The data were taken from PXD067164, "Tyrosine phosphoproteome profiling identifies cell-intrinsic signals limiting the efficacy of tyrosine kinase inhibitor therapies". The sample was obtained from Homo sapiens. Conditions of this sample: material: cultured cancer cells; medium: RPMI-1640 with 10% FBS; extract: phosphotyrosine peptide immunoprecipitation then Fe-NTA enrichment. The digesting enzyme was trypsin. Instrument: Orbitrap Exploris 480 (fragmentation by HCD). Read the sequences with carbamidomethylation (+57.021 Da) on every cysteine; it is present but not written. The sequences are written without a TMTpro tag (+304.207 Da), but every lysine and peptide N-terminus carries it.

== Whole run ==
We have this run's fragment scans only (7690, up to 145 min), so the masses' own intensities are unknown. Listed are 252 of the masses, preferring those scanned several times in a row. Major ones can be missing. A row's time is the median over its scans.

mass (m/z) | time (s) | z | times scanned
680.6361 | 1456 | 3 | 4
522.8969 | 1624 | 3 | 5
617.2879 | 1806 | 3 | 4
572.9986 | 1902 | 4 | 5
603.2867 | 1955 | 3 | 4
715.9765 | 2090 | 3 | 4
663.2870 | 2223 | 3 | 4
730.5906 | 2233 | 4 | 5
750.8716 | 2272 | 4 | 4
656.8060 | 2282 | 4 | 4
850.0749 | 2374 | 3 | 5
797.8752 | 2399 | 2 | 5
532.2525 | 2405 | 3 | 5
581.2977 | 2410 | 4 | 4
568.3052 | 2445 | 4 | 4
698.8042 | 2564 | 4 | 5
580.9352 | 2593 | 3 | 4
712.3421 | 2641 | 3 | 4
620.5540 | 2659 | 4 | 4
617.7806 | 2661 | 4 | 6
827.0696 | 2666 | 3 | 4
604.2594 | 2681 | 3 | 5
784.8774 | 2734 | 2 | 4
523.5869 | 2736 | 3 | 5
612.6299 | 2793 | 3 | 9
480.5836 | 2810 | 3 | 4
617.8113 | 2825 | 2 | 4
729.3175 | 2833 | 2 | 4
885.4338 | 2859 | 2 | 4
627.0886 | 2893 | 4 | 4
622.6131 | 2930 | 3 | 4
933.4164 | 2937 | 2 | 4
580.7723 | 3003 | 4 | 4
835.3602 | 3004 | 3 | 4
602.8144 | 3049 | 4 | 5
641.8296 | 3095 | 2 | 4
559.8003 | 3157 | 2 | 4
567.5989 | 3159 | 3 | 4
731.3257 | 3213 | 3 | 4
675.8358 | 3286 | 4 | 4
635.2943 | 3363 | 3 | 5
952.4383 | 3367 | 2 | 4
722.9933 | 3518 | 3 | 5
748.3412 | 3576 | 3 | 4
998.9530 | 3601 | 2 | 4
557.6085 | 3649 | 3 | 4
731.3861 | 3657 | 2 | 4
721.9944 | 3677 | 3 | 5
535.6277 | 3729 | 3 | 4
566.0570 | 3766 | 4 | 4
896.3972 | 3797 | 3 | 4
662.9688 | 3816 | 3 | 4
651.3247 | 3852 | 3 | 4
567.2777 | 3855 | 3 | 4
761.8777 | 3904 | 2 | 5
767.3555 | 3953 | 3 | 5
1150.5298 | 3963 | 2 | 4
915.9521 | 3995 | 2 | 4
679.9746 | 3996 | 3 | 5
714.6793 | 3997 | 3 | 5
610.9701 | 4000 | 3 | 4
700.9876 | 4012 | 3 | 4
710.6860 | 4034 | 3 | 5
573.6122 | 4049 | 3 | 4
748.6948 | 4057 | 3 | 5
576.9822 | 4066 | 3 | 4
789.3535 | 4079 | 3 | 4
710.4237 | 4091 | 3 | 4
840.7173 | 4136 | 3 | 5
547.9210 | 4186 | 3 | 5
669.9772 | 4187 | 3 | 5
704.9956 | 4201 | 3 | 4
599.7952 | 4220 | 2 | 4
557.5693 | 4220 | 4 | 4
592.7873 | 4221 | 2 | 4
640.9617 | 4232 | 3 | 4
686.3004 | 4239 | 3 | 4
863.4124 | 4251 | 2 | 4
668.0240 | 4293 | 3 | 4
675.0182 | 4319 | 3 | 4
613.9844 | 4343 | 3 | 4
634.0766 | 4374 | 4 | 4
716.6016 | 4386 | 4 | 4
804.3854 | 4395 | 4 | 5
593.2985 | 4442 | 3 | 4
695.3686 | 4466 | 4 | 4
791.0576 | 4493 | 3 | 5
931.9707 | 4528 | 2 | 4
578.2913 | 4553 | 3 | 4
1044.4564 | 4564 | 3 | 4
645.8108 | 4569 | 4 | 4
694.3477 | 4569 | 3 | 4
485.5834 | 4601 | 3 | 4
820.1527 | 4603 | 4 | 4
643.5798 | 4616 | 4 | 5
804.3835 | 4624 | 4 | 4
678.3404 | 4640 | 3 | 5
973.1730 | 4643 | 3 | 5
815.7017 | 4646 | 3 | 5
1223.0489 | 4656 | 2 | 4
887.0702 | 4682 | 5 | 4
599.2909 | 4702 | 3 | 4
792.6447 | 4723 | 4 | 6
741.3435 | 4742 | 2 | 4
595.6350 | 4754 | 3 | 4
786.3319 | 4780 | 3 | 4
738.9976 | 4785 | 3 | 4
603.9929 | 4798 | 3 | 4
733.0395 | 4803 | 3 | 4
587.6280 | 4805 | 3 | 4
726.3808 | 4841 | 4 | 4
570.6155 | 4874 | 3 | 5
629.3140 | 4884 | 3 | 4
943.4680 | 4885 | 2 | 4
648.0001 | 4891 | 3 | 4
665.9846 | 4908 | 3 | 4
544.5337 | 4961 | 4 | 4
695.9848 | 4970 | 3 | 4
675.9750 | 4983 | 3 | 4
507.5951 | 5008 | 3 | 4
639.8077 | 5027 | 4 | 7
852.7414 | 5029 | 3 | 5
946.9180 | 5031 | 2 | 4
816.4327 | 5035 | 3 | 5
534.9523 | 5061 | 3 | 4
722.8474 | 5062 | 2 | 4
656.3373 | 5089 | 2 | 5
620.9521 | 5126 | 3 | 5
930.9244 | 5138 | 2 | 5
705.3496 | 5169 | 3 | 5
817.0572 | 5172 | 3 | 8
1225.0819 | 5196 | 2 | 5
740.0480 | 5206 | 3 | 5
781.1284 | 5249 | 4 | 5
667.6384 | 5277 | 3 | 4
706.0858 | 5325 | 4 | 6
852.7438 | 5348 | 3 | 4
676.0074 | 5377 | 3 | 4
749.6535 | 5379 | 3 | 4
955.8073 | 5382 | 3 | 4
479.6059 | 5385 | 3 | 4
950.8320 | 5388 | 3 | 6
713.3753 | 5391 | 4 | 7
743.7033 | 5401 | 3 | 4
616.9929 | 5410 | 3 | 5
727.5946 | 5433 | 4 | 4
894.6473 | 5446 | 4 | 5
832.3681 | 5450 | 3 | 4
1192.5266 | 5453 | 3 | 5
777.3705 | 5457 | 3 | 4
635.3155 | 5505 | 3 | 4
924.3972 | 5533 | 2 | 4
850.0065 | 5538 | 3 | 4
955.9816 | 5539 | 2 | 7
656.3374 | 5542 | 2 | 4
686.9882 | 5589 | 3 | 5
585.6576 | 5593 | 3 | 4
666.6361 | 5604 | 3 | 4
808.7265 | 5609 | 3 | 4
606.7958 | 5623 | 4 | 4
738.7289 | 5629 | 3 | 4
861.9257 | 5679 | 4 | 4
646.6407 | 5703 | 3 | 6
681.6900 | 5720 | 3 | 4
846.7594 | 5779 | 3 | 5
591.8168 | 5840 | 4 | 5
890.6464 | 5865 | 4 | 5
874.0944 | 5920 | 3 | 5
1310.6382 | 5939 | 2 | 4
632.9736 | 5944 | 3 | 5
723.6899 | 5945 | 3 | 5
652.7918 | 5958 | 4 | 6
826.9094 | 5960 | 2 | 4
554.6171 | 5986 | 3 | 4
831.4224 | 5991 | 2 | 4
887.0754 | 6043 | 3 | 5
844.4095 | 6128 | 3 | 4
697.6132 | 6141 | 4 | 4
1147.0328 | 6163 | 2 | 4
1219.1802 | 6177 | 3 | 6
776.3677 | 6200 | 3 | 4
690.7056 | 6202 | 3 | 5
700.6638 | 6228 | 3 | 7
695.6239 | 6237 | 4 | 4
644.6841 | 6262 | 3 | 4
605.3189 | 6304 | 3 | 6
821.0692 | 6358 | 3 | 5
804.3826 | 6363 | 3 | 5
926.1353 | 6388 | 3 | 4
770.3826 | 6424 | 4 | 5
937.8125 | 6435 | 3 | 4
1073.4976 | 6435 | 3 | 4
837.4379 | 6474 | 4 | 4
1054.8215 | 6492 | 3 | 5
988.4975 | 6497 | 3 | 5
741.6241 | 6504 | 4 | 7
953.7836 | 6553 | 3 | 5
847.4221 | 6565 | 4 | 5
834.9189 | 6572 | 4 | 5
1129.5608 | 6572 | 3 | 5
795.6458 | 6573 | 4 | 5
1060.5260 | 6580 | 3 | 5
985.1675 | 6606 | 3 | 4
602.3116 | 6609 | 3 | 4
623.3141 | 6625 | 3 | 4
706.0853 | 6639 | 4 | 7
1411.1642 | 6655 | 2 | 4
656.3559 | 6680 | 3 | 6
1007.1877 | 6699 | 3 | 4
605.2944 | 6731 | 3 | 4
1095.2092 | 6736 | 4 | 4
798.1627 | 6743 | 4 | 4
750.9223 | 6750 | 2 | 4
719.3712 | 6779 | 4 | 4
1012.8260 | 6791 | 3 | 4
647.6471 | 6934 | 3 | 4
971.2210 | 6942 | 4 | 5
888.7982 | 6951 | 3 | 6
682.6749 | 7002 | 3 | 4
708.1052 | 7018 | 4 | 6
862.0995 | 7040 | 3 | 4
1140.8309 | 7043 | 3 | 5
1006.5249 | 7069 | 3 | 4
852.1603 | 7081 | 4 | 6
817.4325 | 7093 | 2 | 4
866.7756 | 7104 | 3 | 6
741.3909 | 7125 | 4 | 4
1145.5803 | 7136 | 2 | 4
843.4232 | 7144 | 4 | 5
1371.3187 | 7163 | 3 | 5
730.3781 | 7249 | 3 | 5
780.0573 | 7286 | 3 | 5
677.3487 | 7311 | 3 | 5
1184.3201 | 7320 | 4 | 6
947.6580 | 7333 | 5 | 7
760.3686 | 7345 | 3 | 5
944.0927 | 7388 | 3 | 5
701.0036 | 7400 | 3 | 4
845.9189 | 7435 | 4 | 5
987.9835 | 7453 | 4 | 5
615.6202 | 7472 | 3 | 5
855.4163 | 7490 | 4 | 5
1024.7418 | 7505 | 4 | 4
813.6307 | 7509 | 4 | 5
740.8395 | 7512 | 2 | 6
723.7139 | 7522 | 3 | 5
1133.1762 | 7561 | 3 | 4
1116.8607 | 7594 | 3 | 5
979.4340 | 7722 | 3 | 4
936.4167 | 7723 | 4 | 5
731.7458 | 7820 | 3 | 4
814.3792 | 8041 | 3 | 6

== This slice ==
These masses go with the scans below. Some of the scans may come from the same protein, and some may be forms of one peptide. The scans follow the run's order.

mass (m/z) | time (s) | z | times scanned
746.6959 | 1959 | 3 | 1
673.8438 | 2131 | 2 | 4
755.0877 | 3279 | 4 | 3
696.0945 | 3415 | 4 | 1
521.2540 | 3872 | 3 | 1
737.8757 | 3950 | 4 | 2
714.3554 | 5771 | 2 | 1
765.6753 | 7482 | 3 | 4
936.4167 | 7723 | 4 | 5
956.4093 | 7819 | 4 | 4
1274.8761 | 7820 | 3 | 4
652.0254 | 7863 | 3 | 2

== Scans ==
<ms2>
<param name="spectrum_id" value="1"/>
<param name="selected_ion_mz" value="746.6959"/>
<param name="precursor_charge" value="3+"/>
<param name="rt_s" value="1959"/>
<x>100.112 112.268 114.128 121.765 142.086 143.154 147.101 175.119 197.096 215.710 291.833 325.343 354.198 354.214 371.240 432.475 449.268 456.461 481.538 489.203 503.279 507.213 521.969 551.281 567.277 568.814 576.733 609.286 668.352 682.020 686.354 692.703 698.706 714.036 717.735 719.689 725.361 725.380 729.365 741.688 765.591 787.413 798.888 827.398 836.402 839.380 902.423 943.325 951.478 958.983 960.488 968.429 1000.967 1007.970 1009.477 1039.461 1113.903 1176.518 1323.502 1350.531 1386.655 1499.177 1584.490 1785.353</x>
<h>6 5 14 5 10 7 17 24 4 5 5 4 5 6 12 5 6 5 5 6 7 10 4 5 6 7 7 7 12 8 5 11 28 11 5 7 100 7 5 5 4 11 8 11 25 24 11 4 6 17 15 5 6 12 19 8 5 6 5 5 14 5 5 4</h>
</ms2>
Annotation:
m/z 175.119: y1 +R
m/z 371.240: y3 +PV
m/z 839.380: y6 +PQY(+79.97)
m/z 968.429: y7 +E
m/z 1039.461: y8 +A
m/z 1176.518: y9 +H
m/z 1386.655: y11 +PI
m/z 836.402: y13(2+) +ER
m/z 567.277: b2 +M(+15.99)D
m/z 354.214: y3-NH3
m/z 827.398: y13-H2O(2+)
m/z 503.279: b2-CH4SO
m/z 714.036: p-H3PO4(3+)
m/z 725.361: p-CH4SO(3+)
Match: M(+15.99)DERPIHAEPQY(+79.97)PVR
Probability: 0.99

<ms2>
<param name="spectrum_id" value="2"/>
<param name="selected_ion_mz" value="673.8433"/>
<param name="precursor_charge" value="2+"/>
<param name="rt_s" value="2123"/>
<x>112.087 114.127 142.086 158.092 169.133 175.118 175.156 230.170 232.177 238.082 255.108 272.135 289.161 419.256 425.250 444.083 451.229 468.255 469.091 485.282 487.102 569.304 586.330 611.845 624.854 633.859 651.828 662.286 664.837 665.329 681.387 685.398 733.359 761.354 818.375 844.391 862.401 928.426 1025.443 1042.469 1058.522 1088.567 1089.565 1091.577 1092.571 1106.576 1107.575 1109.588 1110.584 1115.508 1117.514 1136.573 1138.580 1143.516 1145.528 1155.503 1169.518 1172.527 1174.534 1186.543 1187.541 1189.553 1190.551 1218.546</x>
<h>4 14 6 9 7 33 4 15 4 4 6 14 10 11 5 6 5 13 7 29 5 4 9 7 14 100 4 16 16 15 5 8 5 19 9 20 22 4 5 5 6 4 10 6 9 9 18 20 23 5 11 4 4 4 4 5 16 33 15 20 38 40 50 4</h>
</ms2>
Annotation:
m/z 175.118: y1 +R
m/z 289.161: y2 +N
m/z 485.282: y4 +PV
m/z 586.330: y5 +T
m/z 685.398: y6 +V
m/z 928.426: y7 +Y(+79.97)
m/z 419.256: b1 +N
m/z 662.286: b2 +Y(+79.97)
m/z 761.354: b3 +V
m/z 862.401: b4 +T
m/z 1058.522: b6 +PV
m/z 158.092: y1-NH3
m/z 272.135: y2-NH3
m/z 468.255: y4-NH3
m/z 569.304: y5-NH3
m/z 844.391: b4-H2O
m/z 733.359: a3
m/z 624.854: p-H3PO4(2+)
m/z 664.837: p-H2O(2+)
m/z 665.329: p-NH3(2+)
m/z 112.087: imm. R-NH3
Match: NY(+79.97)VTPVNR
Probability: 0.99

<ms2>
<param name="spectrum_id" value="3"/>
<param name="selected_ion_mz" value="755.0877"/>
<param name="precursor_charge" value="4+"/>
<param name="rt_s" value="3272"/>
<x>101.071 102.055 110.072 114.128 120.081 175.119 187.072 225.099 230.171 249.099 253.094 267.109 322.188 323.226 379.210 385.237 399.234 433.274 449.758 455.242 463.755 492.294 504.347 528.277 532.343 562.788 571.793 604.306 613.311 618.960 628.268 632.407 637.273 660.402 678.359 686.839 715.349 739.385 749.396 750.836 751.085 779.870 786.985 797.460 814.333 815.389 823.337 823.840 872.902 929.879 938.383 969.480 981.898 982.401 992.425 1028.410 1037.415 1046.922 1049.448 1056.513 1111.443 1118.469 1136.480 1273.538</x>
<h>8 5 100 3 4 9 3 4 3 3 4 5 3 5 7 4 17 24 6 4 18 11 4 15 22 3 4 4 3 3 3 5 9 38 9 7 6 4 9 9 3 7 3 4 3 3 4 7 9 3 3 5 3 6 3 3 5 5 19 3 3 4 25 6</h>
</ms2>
Annotation:
m/z 175.119: y1 +R
m/z 322.188: y2 +F
m/z 379.210: y3 +G
m/z 492.294: y4 +L
m/z 678.359: y6 +GE
m/z 749.396: y7 +A
m/z 992.425: y8 +Y(+79.97)
m/z 1049.448: y9 +G
m/z 1136.480: y10 +S
m/z 1273.538: y11 +H
m/z 637.273: y11(2+)
m/z 823.337: y15(2+)
m/z 938.383: y17(2+) +TE
m/z 981.898: y18(2+) +S
m/z 433.274: b1 +Q
m/z 532.343: b2 +V
m/z 660.402: b3 +Q
m/z 797.460: b4 +H
m/z 399.234: b4(2+)
m/z 463.755: b5(2+) +E
m/z 528.277: b6(2+) +E
m/z 571.793: b7(2+) +S
m/z 686.839: b9(2+) +TE
m/z 715.349: b10(2+) +G
m/z 779.870: b11(2+) +E
m/z 815.389: b12(2+) +A
m/z 872.902: b13(2+) +D
m/z 604.306: y5-NH3
m/z 1118.469: y10-H2O
m/z 628.268: y11-H2O(2+)
m/z 814.333: y15-H2O(2+)
m/z 1037.415: y19-H2O(2+)
m/z 455.242: b5-NH3(2+)
m/z 562.788: b7-H2O(2+)
m/z 613.311: b8-H2O(2+)
m/z 504.347: a2
m/z 632.407: a3
m/z 750.836: p-NH3(4+)
m/z 187.072: int EG
m/z 225.099: int HS
m/z 249.099: int HE-H2O
m/z 253.094: int DH
m/z 267.109: int HE
m/z 101.071: imm. Q
m/z 102.055: imm. E
m/z 110.072: imm. H
m/z 120.081: imm. F
m/z 751.085: p-NH3(4+) iso1
m/z 823.840: y15(2+) iso1
m/z 982.401: y18(2+) iso1
Match: QVQHEESTEGEADHSGY(+79.97)AGELGFR
Probability: 0.99

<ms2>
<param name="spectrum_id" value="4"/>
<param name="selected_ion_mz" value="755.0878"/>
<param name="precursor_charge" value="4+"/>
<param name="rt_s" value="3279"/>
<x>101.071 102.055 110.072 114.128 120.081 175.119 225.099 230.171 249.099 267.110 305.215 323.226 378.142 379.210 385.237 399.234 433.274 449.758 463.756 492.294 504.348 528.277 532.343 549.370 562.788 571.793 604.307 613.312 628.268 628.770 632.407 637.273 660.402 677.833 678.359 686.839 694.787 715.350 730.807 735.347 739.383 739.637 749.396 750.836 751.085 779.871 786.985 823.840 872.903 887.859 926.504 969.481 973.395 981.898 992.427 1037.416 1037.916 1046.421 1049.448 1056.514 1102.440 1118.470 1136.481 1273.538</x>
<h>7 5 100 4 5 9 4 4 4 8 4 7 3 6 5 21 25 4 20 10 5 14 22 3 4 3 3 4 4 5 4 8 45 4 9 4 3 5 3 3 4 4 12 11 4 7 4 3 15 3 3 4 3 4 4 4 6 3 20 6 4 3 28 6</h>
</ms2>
Same precursor as scan 3 and at about the same time. Recurring here: scan 3's y6, y7, y8, y9, y10, y11, y11(2+) and y18(2+).
Annotation:
m/z 175.119: y1 +R
m/z 379.210: y3 +GF
m/z 492.294: y4 +L
m/z 678.359: y6 +GE
m/z 749.396: y7 +A
m/z 992.427: y8 +Y(+79.97)
m/z 1049.448: y9 +G
m/z 1136.481: y10 +S
m/z 1273.538: y11 +H
m/z 637.273: y11(2+)
m/z 694.787: y12(2+) +D
m/z 887.859: y16(2+)
m/z 981.898: y18(2+) +ST
m/z 1046.421: y19(2+) +E
m/z 433.274: b1 +Q
m/z 532.343: b2 +V
m/z 660.402: b3 +Q
m/z 399.234: b4(2+) +H
m/z 926.504: b5 +E
m/z 463.756: b5(2+)
m/z 528.277: b6(2+) +E
m/z 571.793: b7(2+) +S
m/z 686.839: b9(2+) +TE
m/z 715.350: b10(2+) +G
m/z 779.871: b11(2+) +E
m/z 872.903: b13(2+) +AD
m/z 604.307: y5-NH3
m/z 1118.470: y10-H2O
m/z 628.268: y11-H2O(2+)
m/z 973.395: y18-NH3(2+)
m/z 1037.416: y19-H2O(2+)
m/z 1037.916: y19-NH3(2+)
m/z 562.788: b7-H2O(2+)
m/z 613.312: b8-H2O(2+)
m/z 677.833: b9-H2O(2+)
m/z 504.348: a2
m/z 632.407: a3
m/z 750.836: p-NH3(4+)
m/z 225.099: int HS
m/z 249.099: int HE-H2O
m/z 267.110: int HE
m/z 101.071: imm. Q
m/z 102.055: imm. E
m/z 110.072: imm. H
m/z 120.081: imm. F
m/z 305.215: intact tag
m/z 628.770: y11-H2O(2+) iso1
m/z 751.085: p-NH3(4+) iso1
Match: QVQHEESTEGEADHSGY(+79.97)AGELGFR
Probability: 0.99

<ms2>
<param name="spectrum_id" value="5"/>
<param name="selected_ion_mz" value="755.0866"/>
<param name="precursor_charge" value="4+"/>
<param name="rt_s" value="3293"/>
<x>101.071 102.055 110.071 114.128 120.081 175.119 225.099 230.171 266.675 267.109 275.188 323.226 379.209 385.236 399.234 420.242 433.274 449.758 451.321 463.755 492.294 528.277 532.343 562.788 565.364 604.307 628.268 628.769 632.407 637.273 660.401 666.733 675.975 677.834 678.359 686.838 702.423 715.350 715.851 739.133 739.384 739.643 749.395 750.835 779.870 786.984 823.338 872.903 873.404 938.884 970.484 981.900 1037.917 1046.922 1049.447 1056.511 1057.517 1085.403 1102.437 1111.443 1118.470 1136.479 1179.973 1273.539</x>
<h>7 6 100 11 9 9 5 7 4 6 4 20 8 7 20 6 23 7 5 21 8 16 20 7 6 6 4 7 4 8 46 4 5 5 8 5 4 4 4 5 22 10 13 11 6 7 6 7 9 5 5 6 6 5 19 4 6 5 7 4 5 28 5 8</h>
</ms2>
Same precursor as scan 3 and at about the same time. Shared peaks include scan 3's y6, y7, y9, y10, y11, y11(2+), y15(2+) and y18(2+).
Annotation:
m/z 175.119: y1 +R
m/z 379.209: y3 +GF
m/z 492.294: y4 +L
m/z 678.359: y6 +GE
m/z 749.395: y7 +A
m/z 1049.447: y9 +GY(+79.97)
m/z 1136.479: y10 +S
m/z 1273.539: y11 +H
m/z 637.273: y11(2+)
m/z 823.338: y15(2+)
m/z 981.900: y18(2+) +STE
m/z 433.274: b1 +Q
m/z 532.343: b2 +V
m/z 660.401: b3 +Q
m/z 399.234: b4(2+) +H
m/z 463.755: b5(2+) +E
m/z 528.277: b6(2+) +E
m/z 686.838: b9(2+) +STE
m/z 715.350: b10(2+) +G
m/z 779.870: b11(2+) +E
m/z 872.903: b13(2+) +AD
m/z 675.975: b16(3+) +HSG
m/z 604.307: y5-NH3
m/z 1118.470: y10-H2O
m/z 628.268: y11-H2O(2+)
m/z 1037.917: y19-NH3(2+)
m/z 1102.437: y20-NH3(2+)
m/z 562.788: b7-H2O(2+)
m/z 677.834: b9-H2O(2+)
m/z 632.407: a3
m/z 750.835: p-NH3(4+)
m/z 225.099: int HS
m/z 267.109: int HE
m/z 101.071: imm. Q
m/z 102.055: imm. E
m/z 110.071: imm. H
m/z 120.081: imm. F
m/z 715.851: b10(2+) iso1
m/z 873.404: b13(2+) iso1
Match: QVQHEESTEGEADHSGY(+79.97)AGELGFR
Probability: 0.99

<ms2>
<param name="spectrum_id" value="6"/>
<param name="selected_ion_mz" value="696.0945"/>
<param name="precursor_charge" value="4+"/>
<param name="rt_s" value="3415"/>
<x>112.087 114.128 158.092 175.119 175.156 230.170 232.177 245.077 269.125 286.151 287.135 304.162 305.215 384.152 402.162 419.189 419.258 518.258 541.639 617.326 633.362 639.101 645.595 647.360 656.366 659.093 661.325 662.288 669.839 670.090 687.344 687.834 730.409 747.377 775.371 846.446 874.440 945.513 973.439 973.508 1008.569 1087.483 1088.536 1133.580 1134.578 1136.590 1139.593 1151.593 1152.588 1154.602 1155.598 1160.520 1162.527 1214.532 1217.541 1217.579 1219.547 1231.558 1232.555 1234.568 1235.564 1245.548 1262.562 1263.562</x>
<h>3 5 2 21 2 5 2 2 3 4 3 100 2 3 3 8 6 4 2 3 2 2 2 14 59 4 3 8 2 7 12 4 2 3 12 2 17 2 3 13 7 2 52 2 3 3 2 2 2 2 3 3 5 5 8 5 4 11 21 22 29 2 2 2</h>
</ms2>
Annotation: -
Match: unassigned

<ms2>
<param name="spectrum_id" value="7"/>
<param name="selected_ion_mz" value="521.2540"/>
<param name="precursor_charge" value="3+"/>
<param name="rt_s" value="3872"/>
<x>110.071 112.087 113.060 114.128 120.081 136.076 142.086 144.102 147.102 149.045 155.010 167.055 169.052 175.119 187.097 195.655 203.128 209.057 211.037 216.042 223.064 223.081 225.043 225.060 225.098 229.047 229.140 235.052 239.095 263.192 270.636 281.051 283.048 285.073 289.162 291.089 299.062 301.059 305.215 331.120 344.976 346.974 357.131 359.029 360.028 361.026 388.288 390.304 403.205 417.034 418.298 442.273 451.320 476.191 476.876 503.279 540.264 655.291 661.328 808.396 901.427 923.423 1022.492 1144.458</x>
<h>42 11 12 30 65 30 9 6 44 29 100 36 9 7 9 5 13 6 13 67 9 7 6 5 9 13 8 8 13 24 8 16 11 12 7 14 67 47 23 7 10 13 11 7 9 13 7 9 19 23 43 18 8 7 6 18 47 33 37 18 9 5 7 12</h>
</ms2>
Annotation:
m/z 175.119: y1 +R
m/z 289.162: y2 +N
m/z 403.205: y3 +N
m/z 540.264: y4 +H
m/z 270.636: y4(2+)
m/z 655.291: y5 +D
m/z 901.427: y7 +FV
m/z 1144.458: y8 +Y(+79.97)
m/z 418.298: b1 +I
m/z 661.328: b2 +Y(+79.97)
m/z 808.396: b3 +F
m/z 1022.492: b5 +VD
m/z 390.304: a1
m/z 110.071: imm. H
m/z 112.087: imm. R-NH3
m/z 120.081: imm. F
m/z 136.076: imm. Y
m/z 216.042: imm. Y(ph)
m/z 305.215: intact tag
Match: IY(+79.97)FVDHNNR
Probability: 0.99

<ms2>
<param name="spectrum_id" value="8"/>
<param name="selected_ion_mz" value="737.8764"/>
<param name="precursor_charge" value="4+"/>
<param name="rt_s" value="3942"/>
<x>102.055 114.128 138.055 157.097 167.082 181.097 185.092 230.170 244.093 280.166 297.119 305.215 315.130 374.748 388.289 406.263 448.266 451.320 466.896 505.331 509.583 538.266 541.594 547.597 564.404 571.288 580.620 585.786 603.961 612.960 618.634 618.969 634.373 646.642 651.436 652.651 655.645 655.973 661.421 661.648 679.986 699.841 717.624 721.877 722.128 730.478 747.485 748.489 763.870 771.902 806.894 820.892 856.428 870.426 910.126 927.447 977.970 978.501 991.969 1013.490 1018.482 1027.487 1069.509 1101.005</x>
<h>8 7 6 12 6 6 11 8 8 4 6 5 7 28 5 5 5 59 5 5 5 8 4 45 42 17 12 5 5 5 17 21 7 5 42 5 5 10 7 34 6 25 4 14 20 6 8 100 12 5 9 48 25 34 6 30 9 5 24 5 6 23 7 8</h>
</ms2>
Annotation:
m/z 451.320: y1 +K
m/z 564.404: y2 +L
m/z 651.436: y3 +S
m/z 748.489: y4 +P
m/z 374.748: y4(2+)
m/z 448.266: y5(2+) +M(+15.99)
m/z 406.263: b1 +T
m/z 505.331: b2 +V
m/z 634.373: b3 +E
m/z 585.786: b6(2+) +Y(+79.97)HR
m/z 699.841: b8(2+) +LD
m/z 466.896: b8(3+)
m/z 763.870: b9(2+) +Q
m/z 509.583: b9(3+)
m/z 820.892: b10(2+) +N
m/z 547.597: b10(3+)
m/z 870.426: b11(2+) +V
m/z 580.620: b11(3+)
m/z 927.447: b12(2+) +N
m/z 618.634: b12(3+)
m/z 991.969: b13(2+) +E
m/z 661.648: b13(3+)
m/z 1027.487: b14(2+) +A
m/z 1101.005: b15(2+) +M(+15.99)
m/z 730.478: y4-H2O
m/z 1018.482: b14-H2O(2+)
m/z 721.877: p-CH4SO(4+)
m/z 157.097: int PS-CO
m/z 167.082: int PS-H2O
m/z 185.092: int PS
m/z 244.093: int DQ
m/z 297.119: int NEA-H2O
m/z 315.130: int NEA
m/z 102.055: imm. E
m/z 305.215: intact tag
m/z 618.969: b12(3+) iso1
m/z 722.128: p-CH4SO(4+) iso1
Match: TVEY(+79.97)HRLDQNVNEAM(+15.99)PSLK
Probability: 0.99

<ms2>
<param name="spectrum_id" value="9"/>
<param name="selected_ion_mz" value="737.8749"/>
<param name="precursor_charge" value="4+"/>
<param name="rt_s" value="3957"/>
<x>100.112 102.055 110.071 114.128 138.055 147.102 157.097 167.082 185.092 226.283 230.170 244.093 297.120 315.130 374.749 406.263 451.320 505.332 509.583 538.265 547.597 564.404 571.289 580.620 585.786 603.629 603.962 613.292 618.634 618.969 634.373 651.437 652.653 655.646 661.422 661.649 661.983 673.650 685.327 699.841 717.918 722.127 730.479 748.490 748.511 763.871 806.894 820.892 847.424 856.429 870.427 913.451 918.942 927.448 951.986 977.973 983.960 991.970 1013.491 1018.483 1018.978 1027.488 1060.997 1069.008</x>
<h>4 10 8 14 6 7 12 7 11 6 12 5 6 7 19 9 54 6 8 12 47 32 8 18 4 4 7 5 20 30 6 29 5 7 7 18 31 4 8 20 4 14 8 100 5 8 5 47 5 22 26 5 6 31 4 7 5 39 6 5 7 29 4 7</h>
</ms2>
Same precursor as scan 8 and at about the same time. Shared peaks include that scan's b13(2+), b13(3+), b14(2+), y1, y2, y3, y4 and y4(2+).
Annotation:
m/z 451.320: y1 +K
m/z 564.404: y2 +L
m/z 651.437: y3 +S
m/z 748.490: y4 +P
m/z 374.749: y4(2+)
m/z 406.263: b1 +T
m/z 505.332: b2 +V
m/z 634.373: b3 +E
m/z 585.786: b6(2+) +Y(+79.97)HR
m/z 699.841: b8(2+) +LD
m/z 763.871: b9(2+) +Q
m/z 509.583: b9(3+)
m/z 820.892: b10(2+) +N
m/z 547.597: b10(3+)
m/z 870.427: b11(2+) +V
m/z 580.620: b11(3+)
m/z 927.448: b12(2+) +N
m/z 618.634: b12(3+)
m/z 991.970: b13(2+) +E
m/z 661.649: b13(3+)
m/z 1027.488: b14(2+) +A
m/z 685.327: b14(3+)
m/z 730.479: y4-H2O
m/z 918.942: b12-NH3(2+)
m/z 1018.483: b14-H2O(2+)
m/z 1018.978: b14-NH3(2+)
m/z 157.097: int PS-CO
m/z 167.082: int PS-H2O
m/z 185.092: int PS
m/z 244.093: int DQ
m/z 297.120: int NEA-H2O
m/z 315.130: int NEA
m/z 102.055: imm. E
m/z 110.071: imm. H
m/z 618.969: b12(3+) iso1
m/z 661.983: b13(3+) iso1
Match: TVEY(+79.97)HRLDQNVNEAM(+15.99)PSLK
Probability: 0.99

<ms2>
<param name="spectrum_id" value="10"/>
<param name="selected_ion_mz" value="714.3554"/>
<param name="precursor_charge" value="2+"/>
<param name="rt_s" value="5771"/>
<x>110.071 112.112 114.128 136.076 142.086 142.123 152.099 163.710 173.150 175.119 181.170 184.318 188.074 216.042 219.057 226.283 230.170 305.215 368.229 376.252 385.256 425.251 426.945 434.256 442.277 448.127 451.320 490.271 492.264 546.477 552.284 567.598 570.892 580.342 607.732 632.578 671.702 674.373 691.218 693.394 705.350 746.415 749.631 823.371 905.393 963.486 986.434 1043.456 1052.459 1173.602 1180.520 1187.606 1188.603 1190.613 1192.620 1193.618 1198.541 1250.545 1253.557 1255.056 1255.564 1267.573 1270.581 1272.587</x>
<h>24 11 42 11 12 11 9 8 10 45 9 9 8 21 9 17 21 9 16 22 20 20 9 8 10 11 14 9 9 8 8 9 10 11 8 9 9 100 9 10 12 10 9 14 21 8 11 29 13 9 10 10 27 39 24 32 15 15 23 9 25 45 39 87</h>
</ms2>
Annotation:
m/z 175.119: y1 +R
m/z 385.256: y3 +PL
m/z 442.277: y4 +G
m/z 905.393: y7 +GY(+79.97)Y
m/z 1052.459: y8 +F
m/z 376.252: b1 +A
m/z 580.342: b3 +FG
m/z 823.371: b4 +Y(+79.97)
m/z 986.434: b5 +Y
m/z 1043.456: b6 +G
m/z 368.229: y3-NH3
m/z 425.251: y4-NH3
m/z 705.350: p-H2O(2+)
m/z 448.127: int FGY(+79.97)
m/z 136.076: imm. Y
m/z 216.042: imm. Y(ph)
m/z 305.215: intact tag
Match: AFGY(+79.97)YGPLR
Probability: 0.95

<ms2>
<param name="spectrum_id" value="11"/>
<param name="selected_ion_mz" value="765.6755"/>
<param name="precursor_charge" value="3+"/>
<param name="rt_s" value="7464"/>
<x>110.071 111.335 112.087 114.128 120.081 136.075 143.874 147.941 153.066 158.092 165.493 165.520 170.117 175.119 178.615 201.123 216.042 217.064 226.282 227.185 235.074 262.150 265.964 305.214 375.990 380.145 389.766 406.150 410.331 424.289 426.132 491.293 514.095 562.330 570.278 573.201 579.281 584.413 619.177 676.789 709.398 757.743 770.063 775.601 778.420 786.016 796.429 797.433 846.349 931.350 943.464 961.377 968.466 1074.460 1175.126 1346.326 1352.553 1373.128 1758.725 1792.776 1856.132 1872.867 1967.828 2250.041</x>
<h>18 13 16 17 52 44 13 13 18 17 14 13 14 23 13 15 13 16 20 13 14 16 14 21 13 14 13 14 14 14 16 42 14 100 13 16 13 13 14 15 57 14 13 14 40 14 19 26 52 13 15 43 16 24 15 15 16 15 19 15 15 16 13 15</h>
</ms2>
Annotation:
m/z 175.119: y1 +R
m/z 262.150: y2 +S
m/z 846.349: y7
m/z 961.377: y8 +D
m/z 1074.460: y9 +L
m/z 1352.553: y11 +YD
m/z 491.293: b1 +W
m/z 562.330: b2 +A
m/z 709.398: b3 +F
m/z 796.429: b4 +S
m/z 943.464: b5 +M(+15.99)
m/z 158.092: y1-NH3
m/z 778.420: b4-H2O
m/z 201.123: int IS
m/z 217.064: int SM(+15.99)-H2O
m/z 235.074: int SM(+15.99)
m/z 426.132: int M(+15.99)YD
m/z 112.087: imm. R-NH3
m/z 120.081: imm. F
m/z 136.075: imm. Y
m/z 216.042: imm. Y(ph)
m/z 305.214: intact tag
Match: WAFSM(+15.99)YDLDGNGY(+79.97)ISR
Probability: 0.99

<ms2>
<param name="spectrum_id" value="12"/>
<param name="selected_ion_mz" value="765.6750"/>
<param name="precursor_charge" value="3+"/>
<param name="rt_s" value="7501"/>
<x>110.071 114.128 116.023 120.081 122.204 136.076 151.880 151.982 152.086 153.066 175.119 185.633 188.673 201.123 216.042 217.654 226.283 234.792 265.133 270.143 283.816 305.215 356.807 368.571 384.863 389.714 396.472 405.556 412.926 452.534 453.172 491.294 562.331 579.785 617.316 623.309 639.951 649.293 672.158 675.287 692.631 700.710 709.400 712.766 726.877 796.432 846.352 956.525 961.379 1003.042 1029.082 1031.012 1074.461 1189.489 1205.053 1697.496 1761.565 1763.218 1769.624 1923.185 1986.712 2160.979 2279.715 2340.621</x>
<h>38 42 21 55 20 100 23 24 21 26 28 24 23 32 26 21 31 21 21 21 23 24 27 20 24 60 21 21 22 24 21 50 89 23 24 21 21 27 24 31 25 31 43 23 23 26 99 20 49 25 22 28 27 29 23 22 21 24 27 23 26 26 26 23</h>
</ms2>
The same precursor as scan 11. The peaks in common include scan 11's b1, b2, b3, b4, y1, y7, y8 and y9.
Annotation:
m/z 175.119: y1 +R
m/z 675.287: y5
m/z 846.352: y7 +GN
m/z 961.379: y8 +D
m/z 1074.461: y9 +L
m/z 1189.489: y10 +D
m/z 491.294: b1 +W
m/z 562.331: b2 +A
m/z 709.400: b3 +F
m/z 796.432: b4 +S
m/z 120.081: imm. F
m/z 136.076: imm. Y
m/z 216.042: imm. Y(ph)
m/z 305.215: intact tag
Match: WAFSM(+15.99)YDLDGNGY(+79.97)ISR
Probability: 0.99

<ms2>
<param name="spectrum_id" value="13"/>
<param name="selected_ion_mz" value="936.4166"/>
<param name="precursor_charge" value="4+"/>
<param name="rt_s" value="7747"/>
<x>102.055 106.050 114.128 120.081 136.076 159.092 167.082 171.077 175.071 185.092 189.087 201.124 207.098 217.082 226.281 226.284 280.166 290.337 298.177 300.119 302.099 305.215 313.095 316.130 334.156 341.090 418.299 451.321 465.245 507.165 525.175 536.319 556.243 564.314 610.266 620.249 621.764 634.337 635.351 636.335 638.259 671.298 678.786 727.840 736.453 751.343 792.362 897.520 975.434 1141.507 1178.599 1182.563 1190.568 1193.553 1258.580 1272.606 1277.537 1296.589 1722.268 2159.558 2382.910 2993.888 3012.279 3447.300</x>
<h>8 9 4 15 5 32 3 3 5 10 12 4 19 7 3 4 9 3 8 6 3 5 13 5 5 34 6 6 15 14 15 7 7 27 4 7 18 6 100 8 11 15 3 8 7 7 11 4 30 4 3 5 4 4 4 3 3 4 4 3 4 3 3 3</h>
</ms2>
Annotation:
m/z 106.050: y1 +S
m/z 207.098: y2 +T
m/z 1296.589: y11
m/z 465.245: b1 +C
m/z 564.314: b2 +V
m/z 635.351: b3 +A
m/z 975.434: b5 +PY(+79.97)
m/z 1272.606: b8 +PSL
m/z 189.087: y2-H2O
m/z 1141.507: b7-H2O
m/z 536.319: a2
m/z 167.082: int PS-H2O
m/z 175.071: int SS
m/z 185.092: int PS
m/z 201.124: int SL
m/z 217.082: int SE
m/z 280.166: int PSL-H2O
m/z 298.177: int PSL
m/z 302.099: int ADD
m/z 313.095: int PY(+79.97)-CO
m/z 316.130: int WE
m/z 334.156: int FW
m/z 341.090: int PY(+79.97)
m/z 525.175: int PY(+79.97)PS
m/z 638.259: int PY(+79.97)PSL
m/z 751.343: int PY(+79.97)PSLL
m/z 102.055: imm. E
m/z 120.081: imm. F
m/z 136.076: imm. Y
m/z 159.092: imm. W
m/z 305.215: intact tag
Match: CVAPY(+79.97)PSLLSSEDNADDEVDTRPASFWETS
Probability: 0.90

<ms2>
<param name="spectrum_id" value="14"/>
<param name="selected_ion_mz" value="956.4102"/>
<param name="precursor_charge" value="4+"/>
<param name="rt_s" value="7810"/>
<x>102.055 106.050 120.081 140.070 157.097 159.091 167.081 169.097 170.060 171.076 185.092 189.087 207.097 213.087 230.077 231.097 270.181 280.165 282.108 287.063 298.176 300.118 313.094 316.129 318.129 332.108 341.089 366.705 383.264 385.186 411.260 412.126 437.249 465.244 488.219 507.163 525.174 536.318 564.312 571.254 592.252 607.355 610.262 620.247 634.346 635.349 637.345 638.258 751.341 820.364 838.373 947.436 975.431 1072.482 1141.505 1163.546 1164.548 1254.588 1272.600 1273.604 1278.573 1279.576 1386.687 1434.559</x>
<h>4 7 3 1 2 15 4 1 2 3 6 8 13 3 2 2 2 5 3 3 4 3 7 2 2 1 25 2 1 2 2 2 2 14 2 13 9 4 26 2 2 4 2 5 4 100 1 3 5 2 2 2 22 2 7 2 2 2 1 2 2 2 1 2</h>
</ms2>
Annotation:
m/z 106.050: y1 +S
m/z 207.097: y2 +T
m/z 820.364: y14(2+)
m/z 465.244: b1 +C
m/z 564.312: b2 +V
m/z 635.349: b3 +A
m/z 975.431: b5 +PY(+79.97)
m/z 1072.482: b6 +P
m/z 189.087: y2-H2O
m/z 318.129: y3-H2O
m/z 1163.546: y10-H2O
m/z 1278.573: y11-H2O
m/z 1141.505: b7-H3PO4
m/z 1254.588: b8-H3PO4
m/z 437.249: a1
m/z 536.318: a2
m/z 607.355: a3
m/z 947.436: a5
m/z 169.097: int AP
m/z 213.087: int ET-H2O
m/z 230.077: int DN
m/z 231.097: int ET
m/z 313.094: int PY(+79.97)-CO
m/z 316.129: int WE
m/z 332.108: int SED
m/z 341.089: int PY(+79.97)
m/z 412.126: int APY(+79.97)
m/z 102.055: imm. E
m/z 120.081: imm. F
m/z 159.091: imm. W
m/z 1164.548: y10-H2O iso1
m/z 1279.576: y11-H2O iso1
Match: CVAPY(+79.97)PS(+79.97)LLSSEDNADDEVDTRPASFWETS
Probability: 0.25
Other possibilities: CVAPY(+79.97)PSLLSSEDNADDEVDTRPAS(+79.97)FWETS, 0.20; CVAPY(+79.97)PSLLSSEDNADDEVDT(+79.97)RPASFWETS, 0.15; CVAPY(+79.97)PSLLS(+79.97)SEDNADDEVDTRPASFWETS, 0.10

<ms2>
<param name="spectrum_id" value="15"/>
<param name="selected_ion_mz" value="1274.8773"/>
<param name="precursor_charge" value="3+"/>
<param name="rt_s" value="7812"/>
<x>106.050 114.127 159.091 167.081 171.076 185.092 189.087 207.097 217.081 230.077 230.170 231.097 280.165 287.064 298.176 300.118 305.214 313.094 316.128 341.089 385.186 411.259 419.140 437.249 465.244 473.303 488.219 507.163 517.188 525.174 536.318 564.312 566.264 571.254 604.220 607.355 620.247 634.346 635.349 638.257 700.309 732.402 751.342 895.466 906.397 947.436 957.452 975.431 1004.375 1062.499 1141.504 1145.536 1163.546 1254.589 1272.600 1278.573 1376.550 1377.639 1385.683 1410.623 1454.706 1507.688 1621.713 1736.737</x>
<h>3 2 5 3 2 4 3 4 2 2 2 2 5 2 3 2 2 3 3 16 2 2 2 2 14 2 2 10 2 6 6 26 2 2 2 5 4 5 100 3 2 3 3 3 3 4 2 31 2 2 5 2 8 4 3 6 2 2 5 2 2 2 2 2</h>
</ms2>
Annotation:
m/z 106.050: y1 +S
m/z 207.097: y2 +T
m/z 1004.375: y8
m/z 1376.550: y11 +DTR
m/z 465.244: b1 +C
m/z 564.312: b2 +V
m/z 635.349: b3 +A
m/z 732.402: b4 +P
m/z 975.431: b5 +Y(+79.97)
m/z 1272.600: b8 +PSL
m/z 1385.683: b9 +L
m/z 189.087: y2-H2O
m/z 906.397: y8-H3PO4
m/z 1062.499: y9-H3PO4
m/z 1163.546: y10-H3PO4
m/z 1278.573: y11-H3PO4
m/z 1377.639: y12-H3PO4
m/z 1621.713: y14-H3PO4
m/z 1736.737: y15-H3PO4
m/z 1141.504: b7-H2O
m/z 1254.589: b8-H2O
m/z 1454.706: b10-H2O
m/z 437.249: a1
m/z 536.318: a2
m/z 607.355: a3
m/z 947.436: a5
m/z 167.081: int PS-H2O
m/z 185.092: int PS
m/z 217.081: int SE
m/z 230.077: int DN
m/z 231.097: int ET
m/z 280.165: int PSL-H2O
m/z 298.176: int PSL
m/z 313.094: int PY(+79.97)-CO
m/z 316.128: int WE
m/z 341.089: int PY(+79.97)
m/z 411.259: int PSLL
m/z 419.140: int SSED
m/z 525.174: int PY(+79.97)PS
m/z 638.257: int PY(+79.97)PSL
m/z 751.342: int PY(+79.97)PSLL
m/z 159.091: imm. W
m/z 305.214: intact tag
Match: CVAPY(+79.97)PSLLSSEDNADDEVDTRPAS(+79.97)FWETS
Probability: 0.40
Other possibilities: CVAPY(+79.97)PSLLSSEDNADDEVDTRPASFWETS(+79.97), 0.35; CVAPY(+79.97)PSLLSSEDNADDEVDTRPASFWET(+79.97)S, 0.20

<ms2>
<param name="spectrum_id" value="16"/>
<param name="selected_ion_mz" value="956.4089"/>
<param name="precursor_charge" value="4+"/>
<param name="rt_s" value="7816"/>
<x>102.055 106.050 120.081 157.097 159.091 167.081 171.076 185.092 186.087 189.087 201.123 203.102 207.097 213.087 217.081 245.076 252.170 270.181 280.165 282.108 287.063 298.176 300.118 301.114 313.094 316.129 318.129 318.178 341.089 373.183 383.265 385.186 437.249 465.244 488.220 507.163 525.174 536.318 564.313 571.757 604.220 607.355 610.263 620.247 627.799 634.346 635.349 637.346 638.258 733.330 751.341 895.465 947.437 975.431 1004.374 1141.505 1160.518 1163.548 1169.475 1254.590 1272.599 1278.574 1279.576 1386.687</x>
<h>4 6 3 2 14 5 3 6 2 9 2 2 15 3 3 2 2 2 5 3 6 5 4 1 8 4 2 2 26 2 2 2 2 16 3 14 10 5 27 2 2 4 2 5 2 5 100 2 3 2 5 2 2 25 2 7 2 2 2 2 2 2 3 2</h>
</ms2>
Annotation:
m/z 106.050: y1 +S
m/z 207.097: y2 +T
m/z 1004.374: y8
m/z 465.244: b1 +C
m/z 564.313: b2 +V
m/z 635.349: b3 +A
m/z 975.431: b5 +PY(+79.97)
m/z 1272.599: b8 +PSL
m/z 189.087: y2-H2O
m/z 318.129: y3-H2O
m/z 1163.548: y10-H3PO4
m/z 1278.574: y11-H3PO4
m/z 1141.505: b7-H2O
m/z 1254.590: b8-H2O
m/z 437.249: a1
m/z 536.318: a2
m/z 607.355: a3
m/z 947.437: a5
m/z 157.097: int PS-CO
m/z 167.081: int PS-H2O
m/z 185.092: int PS
m/z 186.087: int NA
m/z 201.123: int SL
m/z 217.081: int SE
m/z 245.076: int ED
m/z 280.165: int PSL-H2O
m/z 298.176: int PSL
m/z 301.114: int DNA
m/z 313.094: int PY(+79.97)-CO
m/z 316.129: int WE
m/z 341.089: int PY(+79.97)
m/z 373.183: int DTR
m/z 525.174: int PY(+79.97)PS
m/z 638.258: int PY(+79.97)PSL
m/z 751.341: int PY(+79.97)PSLL
m/z 102.055: imm. E
m/z 120.081: imm. F
m/z 159.091: imm. W
m/z 1279.576: y11-H3PO4 iso1
Match: CVAPY(+79.97)PSLLSSEDNADDEVDTRPAS(+79.97)FWETS
Probability: 0.45
Other possibilities: CVAPY(+79.97)PS(+79.97)LLSSEDNADDEVDTRPASFWETS, 0.15; CVAPY(+79.97)PSLLSSEDNADDEVDTRPASFWETS(+79.97), 0.15; CVAPY(+79.97)PSLLSSEDNADDEVDTRPASFWET(+79.97)S, 0.10

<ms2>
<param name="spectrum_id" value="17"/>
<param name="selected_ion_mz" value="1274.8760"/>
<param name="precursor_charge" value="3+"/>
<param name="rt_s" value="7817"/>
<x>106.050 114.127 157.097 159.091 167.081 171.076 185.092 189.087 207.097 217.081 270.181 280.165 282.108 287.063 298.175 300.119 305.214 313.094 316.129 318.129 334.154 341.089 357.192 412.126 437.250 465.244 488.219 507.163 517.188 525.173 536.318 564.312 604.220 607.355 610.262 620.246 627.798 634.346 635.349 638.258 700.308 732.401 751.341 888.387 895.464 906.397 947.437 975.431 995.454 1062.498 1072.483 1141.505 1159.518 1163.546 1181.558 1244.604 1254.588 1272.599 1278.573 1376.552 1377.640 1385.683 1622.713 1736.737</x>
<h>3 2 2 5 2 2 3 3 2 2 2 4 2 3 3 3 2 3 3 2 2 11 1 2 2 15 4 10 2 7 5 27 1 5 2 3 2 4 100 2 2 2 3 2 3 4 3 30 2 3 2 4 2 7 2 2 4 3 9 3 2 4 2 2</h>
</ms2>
Relative to scan 13, the neutral mass is about 79.97 Da heavier. Shared peaks include scan 13's b1, b2, b3, b5, b8, y1 and y2. Shifted by that mass: scan 13's y11 to 1376.552.
Annotation:
m/z 106.050: y1 +S
m/z 207.097: y2 +T
m/z 1376.552: y11
m/z 465.244: b1 +C
m/z 564.312: b2 +V
m/z 635.349: b3 +A
m/z 732.401: b4 +P
m/z 975.431: b5 +Y(+79.97)
m/z 1072.483: b6 +P
m/z 1159.518: b7 +S
m/z 1272.599: b8 +L
m/z 1385.683: b9 +L
m/z 189.087: y2-H2O
m/z 318.129: y3-H2O
m/z 906.397: y8-H3PO4
m/z 1062.498: y9-H3PO4
m/z 1163.546: y10-H3PO4
m/z 1278.573: y11-H3PO4
m/z 1377.640: y12-H3PO4
m/z 1736.737: y15-H3PO4
m/z 1141.505: b7-H2O
m/z 1254.588: b8-H2O
m/z 437.250: a1
m/z 536.318: a2
m/z 607.355: a3
m/z 947.437: a5
m/z 1244.604: a8
m/z 157.097: int PS-CO
m/z 167.081: int PS-H2O
m/z 185.092: int PS
m/z 217.081: int SE
m/z 280.165: int PSL-H2O
m/z 298.175: int PSL
m/z 313.094: int PY(+79.97)-CO
m/z 316.129: int WE
m/z 334.154: int FW
m/z 341.089: int PY(+79.97)
m/z 412.126: int APY(+79.97)
m/z 525.173: int PY(+79.97)PS
m/z 638.258: int PY(+79.97)PSL
m/z 751.341: int PY(+79.97)PSLL
m/z 159.091: imm. W
m/z 305.214: intact tag
Match: CVAPY(+79.97)PSLLSSEDNADDEVDTRPAS(+79.97)FWETS
Probability: 0.55
Other possibilities: CVAPY(+79.97)PSLLSSEDNADDEVDTRPASFWETS(+79.97), 0.25; CVAPY(+79.97)PSLLSSEDNADDEVDTRPASFWET(+79.97)S, 0.15

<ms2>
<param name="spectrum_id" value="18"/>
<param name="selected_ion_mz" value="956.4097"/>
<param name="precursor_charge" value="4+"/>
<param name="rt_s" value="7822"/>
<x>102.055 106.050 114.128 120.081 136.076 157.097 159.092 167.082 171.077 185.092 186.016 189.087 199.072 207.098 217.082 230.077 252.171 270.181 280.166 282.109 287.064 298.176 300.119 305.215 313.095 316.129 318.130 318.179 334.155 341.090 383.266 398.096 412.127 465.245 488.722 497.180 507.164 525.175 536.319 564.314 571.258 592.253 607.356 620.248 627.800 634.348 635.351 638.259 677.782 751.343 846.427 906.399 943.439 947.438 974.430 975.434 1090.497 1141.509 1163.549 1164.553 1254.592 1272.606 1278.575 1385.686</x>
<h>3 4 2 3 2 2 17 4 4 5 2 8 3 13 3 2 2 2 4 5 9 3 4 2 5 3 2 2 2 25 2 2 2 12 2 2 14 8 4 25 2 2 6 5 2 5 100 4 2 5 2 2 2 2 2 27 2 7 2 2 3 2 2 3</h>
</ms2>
Annotation:
m/z 186.016: y1 +S(+79.97)
m/z 287.064: y2 +T
m/z 465.245: b1 +C
m/z 564.314: b2 +V
m/z 635.351: b3 +A
m/z 975.434: b5 +PY(+79.97)
m/z 1272.606: b8 +PSL
m/z 1385.686: b9 +L
m/z 189.087: y2-H3PO4
m/z 318.130: y3-H3PO4
m/z 398.096: y3-H2O
m/z 906.399: y8-H3PO4
m/z 1163.549: y10-H3PO4
m/z 1278.575: y11-H3PO4
m/z 1141.509: b7-H2O
m/z 1254.592: b8-H2O
m/z 536.319: a2
m/z 607.356: a3
m/z 947.438: a5
m/z 157.097: int PS-CO
m/z 167.082: int PS-H2O
m/z 185.092: int PS
m/z 199.072: int SE-H2O
m/z 217.082: int SE
m/z 230.077: int DN
m/z 280.166: int PSL-H2O
m/z 298.176: int PSL
m/z 313.095: int PY(+79.97)-CO
m/z 316.129: int WE
m/z 334.155: int FW
m/z 341.090: int PY(+79.97)
m/z 412.127: int APY(+79.97)
m/z 525.175: int PY(+79.97)PS
m/z 638.259: int PY(+79.97)PSL
m/z 751.343: int PY(+79.97)PSLL
m/z 102.055: imm. E
m/z 120.081: imm. F
m/z 136.076: imm. Y
m/z 159.092: imm. W
m/z 305.215: intact tag
m/z 1164.553: y10-H3PO4 iso1
Match: CVAPY(+79.97)PSLLSSEDNADDEVDTRPASFWETS(+79.97)
Probability: 0.35
Other possibilities: CVAPY(+79.97)PSLLSSEDNADDEVDTRPAS(+79.97)FWETS, 0.20; CVAPY(+79.97)PSLLSSEDNADDEVDTRPASFWET(+79.97)S, 0.15; CVAPY(+79.97)PSLLSSEDNADDEVDT(+79.97)RPASFWETS, 0.10

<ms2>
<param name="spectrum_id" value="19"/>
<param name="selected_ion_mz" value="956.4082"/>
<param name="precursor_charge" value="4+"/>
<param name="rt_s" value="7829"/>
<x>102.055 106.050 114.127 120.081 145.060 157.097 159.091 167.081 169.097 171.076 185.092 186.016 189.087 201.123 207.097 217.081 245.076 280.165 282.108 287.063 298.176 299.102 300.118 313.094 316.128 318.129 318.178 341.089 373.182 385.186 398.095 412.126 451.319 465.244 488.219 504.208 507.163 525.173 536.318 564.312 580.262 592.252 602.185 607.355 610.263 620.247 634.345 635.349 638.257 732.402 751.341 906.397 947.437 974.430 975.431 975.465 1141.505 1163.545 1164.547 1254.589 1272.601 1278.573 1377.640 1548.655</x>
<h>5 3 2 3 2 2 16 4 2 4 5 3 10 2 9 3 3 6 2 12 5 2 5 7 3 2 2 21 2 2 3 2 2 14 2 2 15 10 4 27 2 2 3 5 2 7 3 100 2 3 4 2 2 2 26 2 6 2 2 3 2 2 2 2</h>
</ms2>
Relative to scan 13, this peptide measures about 79.97 Da heavier. Shared peaks include that scan's b1, b2, b3, b5 and b8. Moved by the same mass: that scan's y1 to 186.016, y2 to 287.063.
Annotation:
m/z 186.016: y1 +S(+79.97)
m/z 287.063: y2 +T
m/z 602.185: y4 +WE
m/z 465.244: b1 +C
m/z 564.312: b2 +V
m/z 635.349: b3 +A
m/z 732.402: b4 +P
m/z 975.431: b5 +Y(+79.97)
m/z 1272.601: b8 +PSL
m/z 189.087: y2-H3PO4
m/z 318.129: y3-H3PO4
m/z 398.095: y3-H2O
m/z 504.208: y4-H3PO4
m/z 906.397: y8-H3PO4
m/z 1163.545: y10-H3PO4
m/z 1278.573: y11-H3PO4
m/z 1377.640: y12-H3PO4
m/z 1141.505: b7-H2O
m/z 1254.589: b8-H2O
m/z 536.318: a2
m/z 607.355: a3
m/z 947.437: a5
m/z 157.097: int PS-CO
m/z 167.081: int PS-H2O
m/z 169.097: int AP
m/z 185.092: int PS
m/z 201.123: int SL
m/z 217.081: int SE
m/z 245.076: int ED
m/z 280.165: int PSL-H2O
m/z 298.176: int PSL
m/z 313.094: int PY(+79.97)-CO
m/z 316.128: int WE
m/z 341.089: int PY(+79.97)
m/z 373.182: int DTR
m/z 412.126: int APY(+79.97)
m/z 525.173: int PY(+79.97)PS
m/z 638.257: int PY(+79.97)PSL
m/z 751.341: int PY(+79.97)PSLL
m/z 102.055: imm. E
m/z 120.081: imm. F
m/z 159.091: imm. W
m/z 1164.547: y10-H3PO4 iso1
Match: CVAPY(+79.97)PSLLSSEDNADDEVDTRPASFWETS(+79.97)
Probability: 0.70
Other possibilities: CVAPY(+79.97)PSLLSSEDNADDEVDTRPASFWET(+79.97)S, 0.15

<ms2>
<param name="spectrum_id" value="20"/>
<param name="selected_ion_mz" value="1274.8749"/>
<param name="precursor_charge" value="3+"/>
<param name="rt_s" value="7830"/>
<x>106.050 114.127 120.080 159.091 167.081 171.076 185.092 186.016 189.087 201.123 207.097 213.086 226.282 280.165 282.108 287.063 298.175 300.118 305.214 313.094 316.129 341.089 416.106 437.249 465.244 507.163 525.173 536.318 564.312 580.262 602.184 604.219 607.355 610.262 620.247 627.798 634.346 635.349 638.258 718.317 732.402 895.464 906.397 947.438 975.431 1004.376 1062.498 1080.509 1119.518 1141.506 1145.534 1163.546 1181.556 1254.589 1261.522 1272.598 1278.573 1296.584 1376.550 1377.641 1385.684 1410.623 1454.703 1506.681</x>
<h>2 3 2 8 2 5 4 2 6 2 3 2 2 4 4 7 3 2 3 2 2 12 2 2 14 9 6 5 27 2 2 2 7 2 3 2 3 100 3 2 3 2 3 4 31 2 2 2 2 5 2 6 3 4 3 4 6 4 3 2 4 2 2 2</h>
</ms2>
Relative to scan 13, the neutral mass is about 79.97 Da heavier. The peaks in common include scan 13's b1, b2, b3, b5 and b8. Shifted by that mass: that scan's y1 to 186.016, y2 to 287.063, y11 to 1376.550.
Annotation:
m/z 186.016: y1 +S(+79.97)
m/z 287.063: y2 +T
m/z 416.106: y3 +E
m/z 602.184: y4 +W
m/z 1004.376: y8
m/z 1261.522: y10 +TR
m/z 1376.550: y11 +D
m/z 465.244: b1 +C
m/z 564.312: b2 +V
m/z 635.349: b3 +A
m/z 732.402: b4 +P
m/z 975.431: b5 +Y(+79.97)
m/z 1272.598: b8 +PSL
m/z 1385.684: b9 +L
m/z 189.087: y2-H3PO4
m/z 906.397: y8-H3PO4
m/z 1062.498: y9-H3PO4
m/z 1163.546: y10-H3PO4
m/z 1278.573: y11-H3PO4
m/z 1377.641: y12-H3PO4
m/z 1506.681: y13-H3PO4
m/z 1141.506: b7-H2O
m/z 1254.589: b8-H2O
m/z 1454.703: b10-H2O
m/z 437.249: a1
m/z 536.318: a2
m/z 607.355: a3
m/z 947.438: a5
m/z 167.081: int PS-H2O
m/z 185.092: int PS
m/z 201.123: int SL
m/z 280.165: int PSL-H2O
m/z 298.175: int PSL
m/z 313.094: int PY(+79.97)-CO
m/z 316.129: int WE
m/z 341.089: int PY(+79.97)
m/z 525.173: int PY(+79.97)PS
m/z 638.258: int PY(+79.97)PSL
m/z 718.317: int PASFWE
m/z 120.080: imm. F
m/z 159.091: imm. W
m/z 305.214: intact tag
Match: CVAPY(+79.97)PSLLSSEDNADDEVDTRPASFWETS(+79.97)
Probability: 0.90
Other possibilities: CVAPY(+79.97)PSLLSSEDNADDEVDTRPASFWET(+79.97)S, 0.05

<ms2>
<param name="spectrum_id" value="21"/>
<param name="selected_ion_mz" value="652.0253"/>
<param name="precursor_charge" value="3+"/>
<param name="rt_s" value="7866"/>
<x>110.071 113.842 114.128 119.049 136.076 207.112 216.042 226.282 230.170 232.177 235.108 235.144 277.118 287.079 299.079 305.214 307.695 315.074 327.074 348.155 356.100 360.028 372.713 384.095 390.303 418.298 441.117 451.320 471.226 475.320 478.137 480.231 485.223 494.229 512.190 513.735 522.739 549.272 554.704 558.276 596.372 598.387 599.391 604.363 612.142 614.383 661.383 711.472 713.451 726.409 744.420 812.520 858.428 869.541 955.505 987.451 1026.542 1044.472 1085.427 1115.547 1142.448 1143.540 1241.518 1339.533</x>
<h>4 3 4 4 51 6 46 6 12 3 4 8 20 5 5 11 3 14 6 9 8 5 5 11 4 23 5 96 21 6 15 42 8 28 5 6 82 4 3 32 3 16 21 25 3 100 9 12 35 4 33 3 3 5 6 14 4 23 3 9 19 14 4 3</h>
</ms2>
Annotation: -
Match: not identified

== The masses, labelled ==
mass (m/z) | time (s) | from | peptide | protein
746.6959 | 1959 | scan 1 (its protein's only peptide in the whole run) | M(+15.99)DERPIHAEPQY(+79.97)PVR | CDH2 (rests on one peptide)
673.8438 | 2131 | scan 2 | NY(+79.97)VTPVNR | GRB2
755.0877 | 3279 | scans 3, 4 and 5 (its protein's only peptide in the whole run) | QVQHEESTEGEADHSGY(+79.97)AGELGFR | UFD1 (rests on one peptide)
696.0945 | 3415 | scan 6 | unlabelled | -
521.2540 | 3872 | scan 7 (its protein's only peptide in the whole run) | IY(+79.97)FVDHNNR | SMURF1 (rests on one peptide)
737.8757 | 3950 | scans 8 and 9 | TVEY(+79.97)HRLDQNVNEAM(+15.99)PSLK | KCT2 (or a close relative)
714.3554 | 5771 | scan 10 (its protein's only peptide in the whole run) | AFGY(+79.97)YGPLR | SRSF3 (rests on one peptide)
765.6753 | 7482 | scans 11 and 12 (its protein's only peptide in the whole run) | WAFSM(+15.99)YDLDGNGY(+79.97)ISR | HPCA (or a close relative) (rests on one peptide)
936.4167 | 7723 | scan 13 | CVAPY(+79.97)PSLLSSEDNADDEVDTRPASFWETS | MET
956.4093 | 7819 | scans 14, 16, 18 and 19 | CVAPY(+79.97)PSLLSSEDNADDEVDTRPASFWETS(+79.97) (site uncertain) | MET
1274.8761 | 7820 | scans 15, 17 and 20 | CVAPY(+79.97)PSLLSSEDNADDEVDTRPASFWETS(+79.97) (site uncertain) | MET
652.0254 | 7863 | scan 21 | unlabelled | -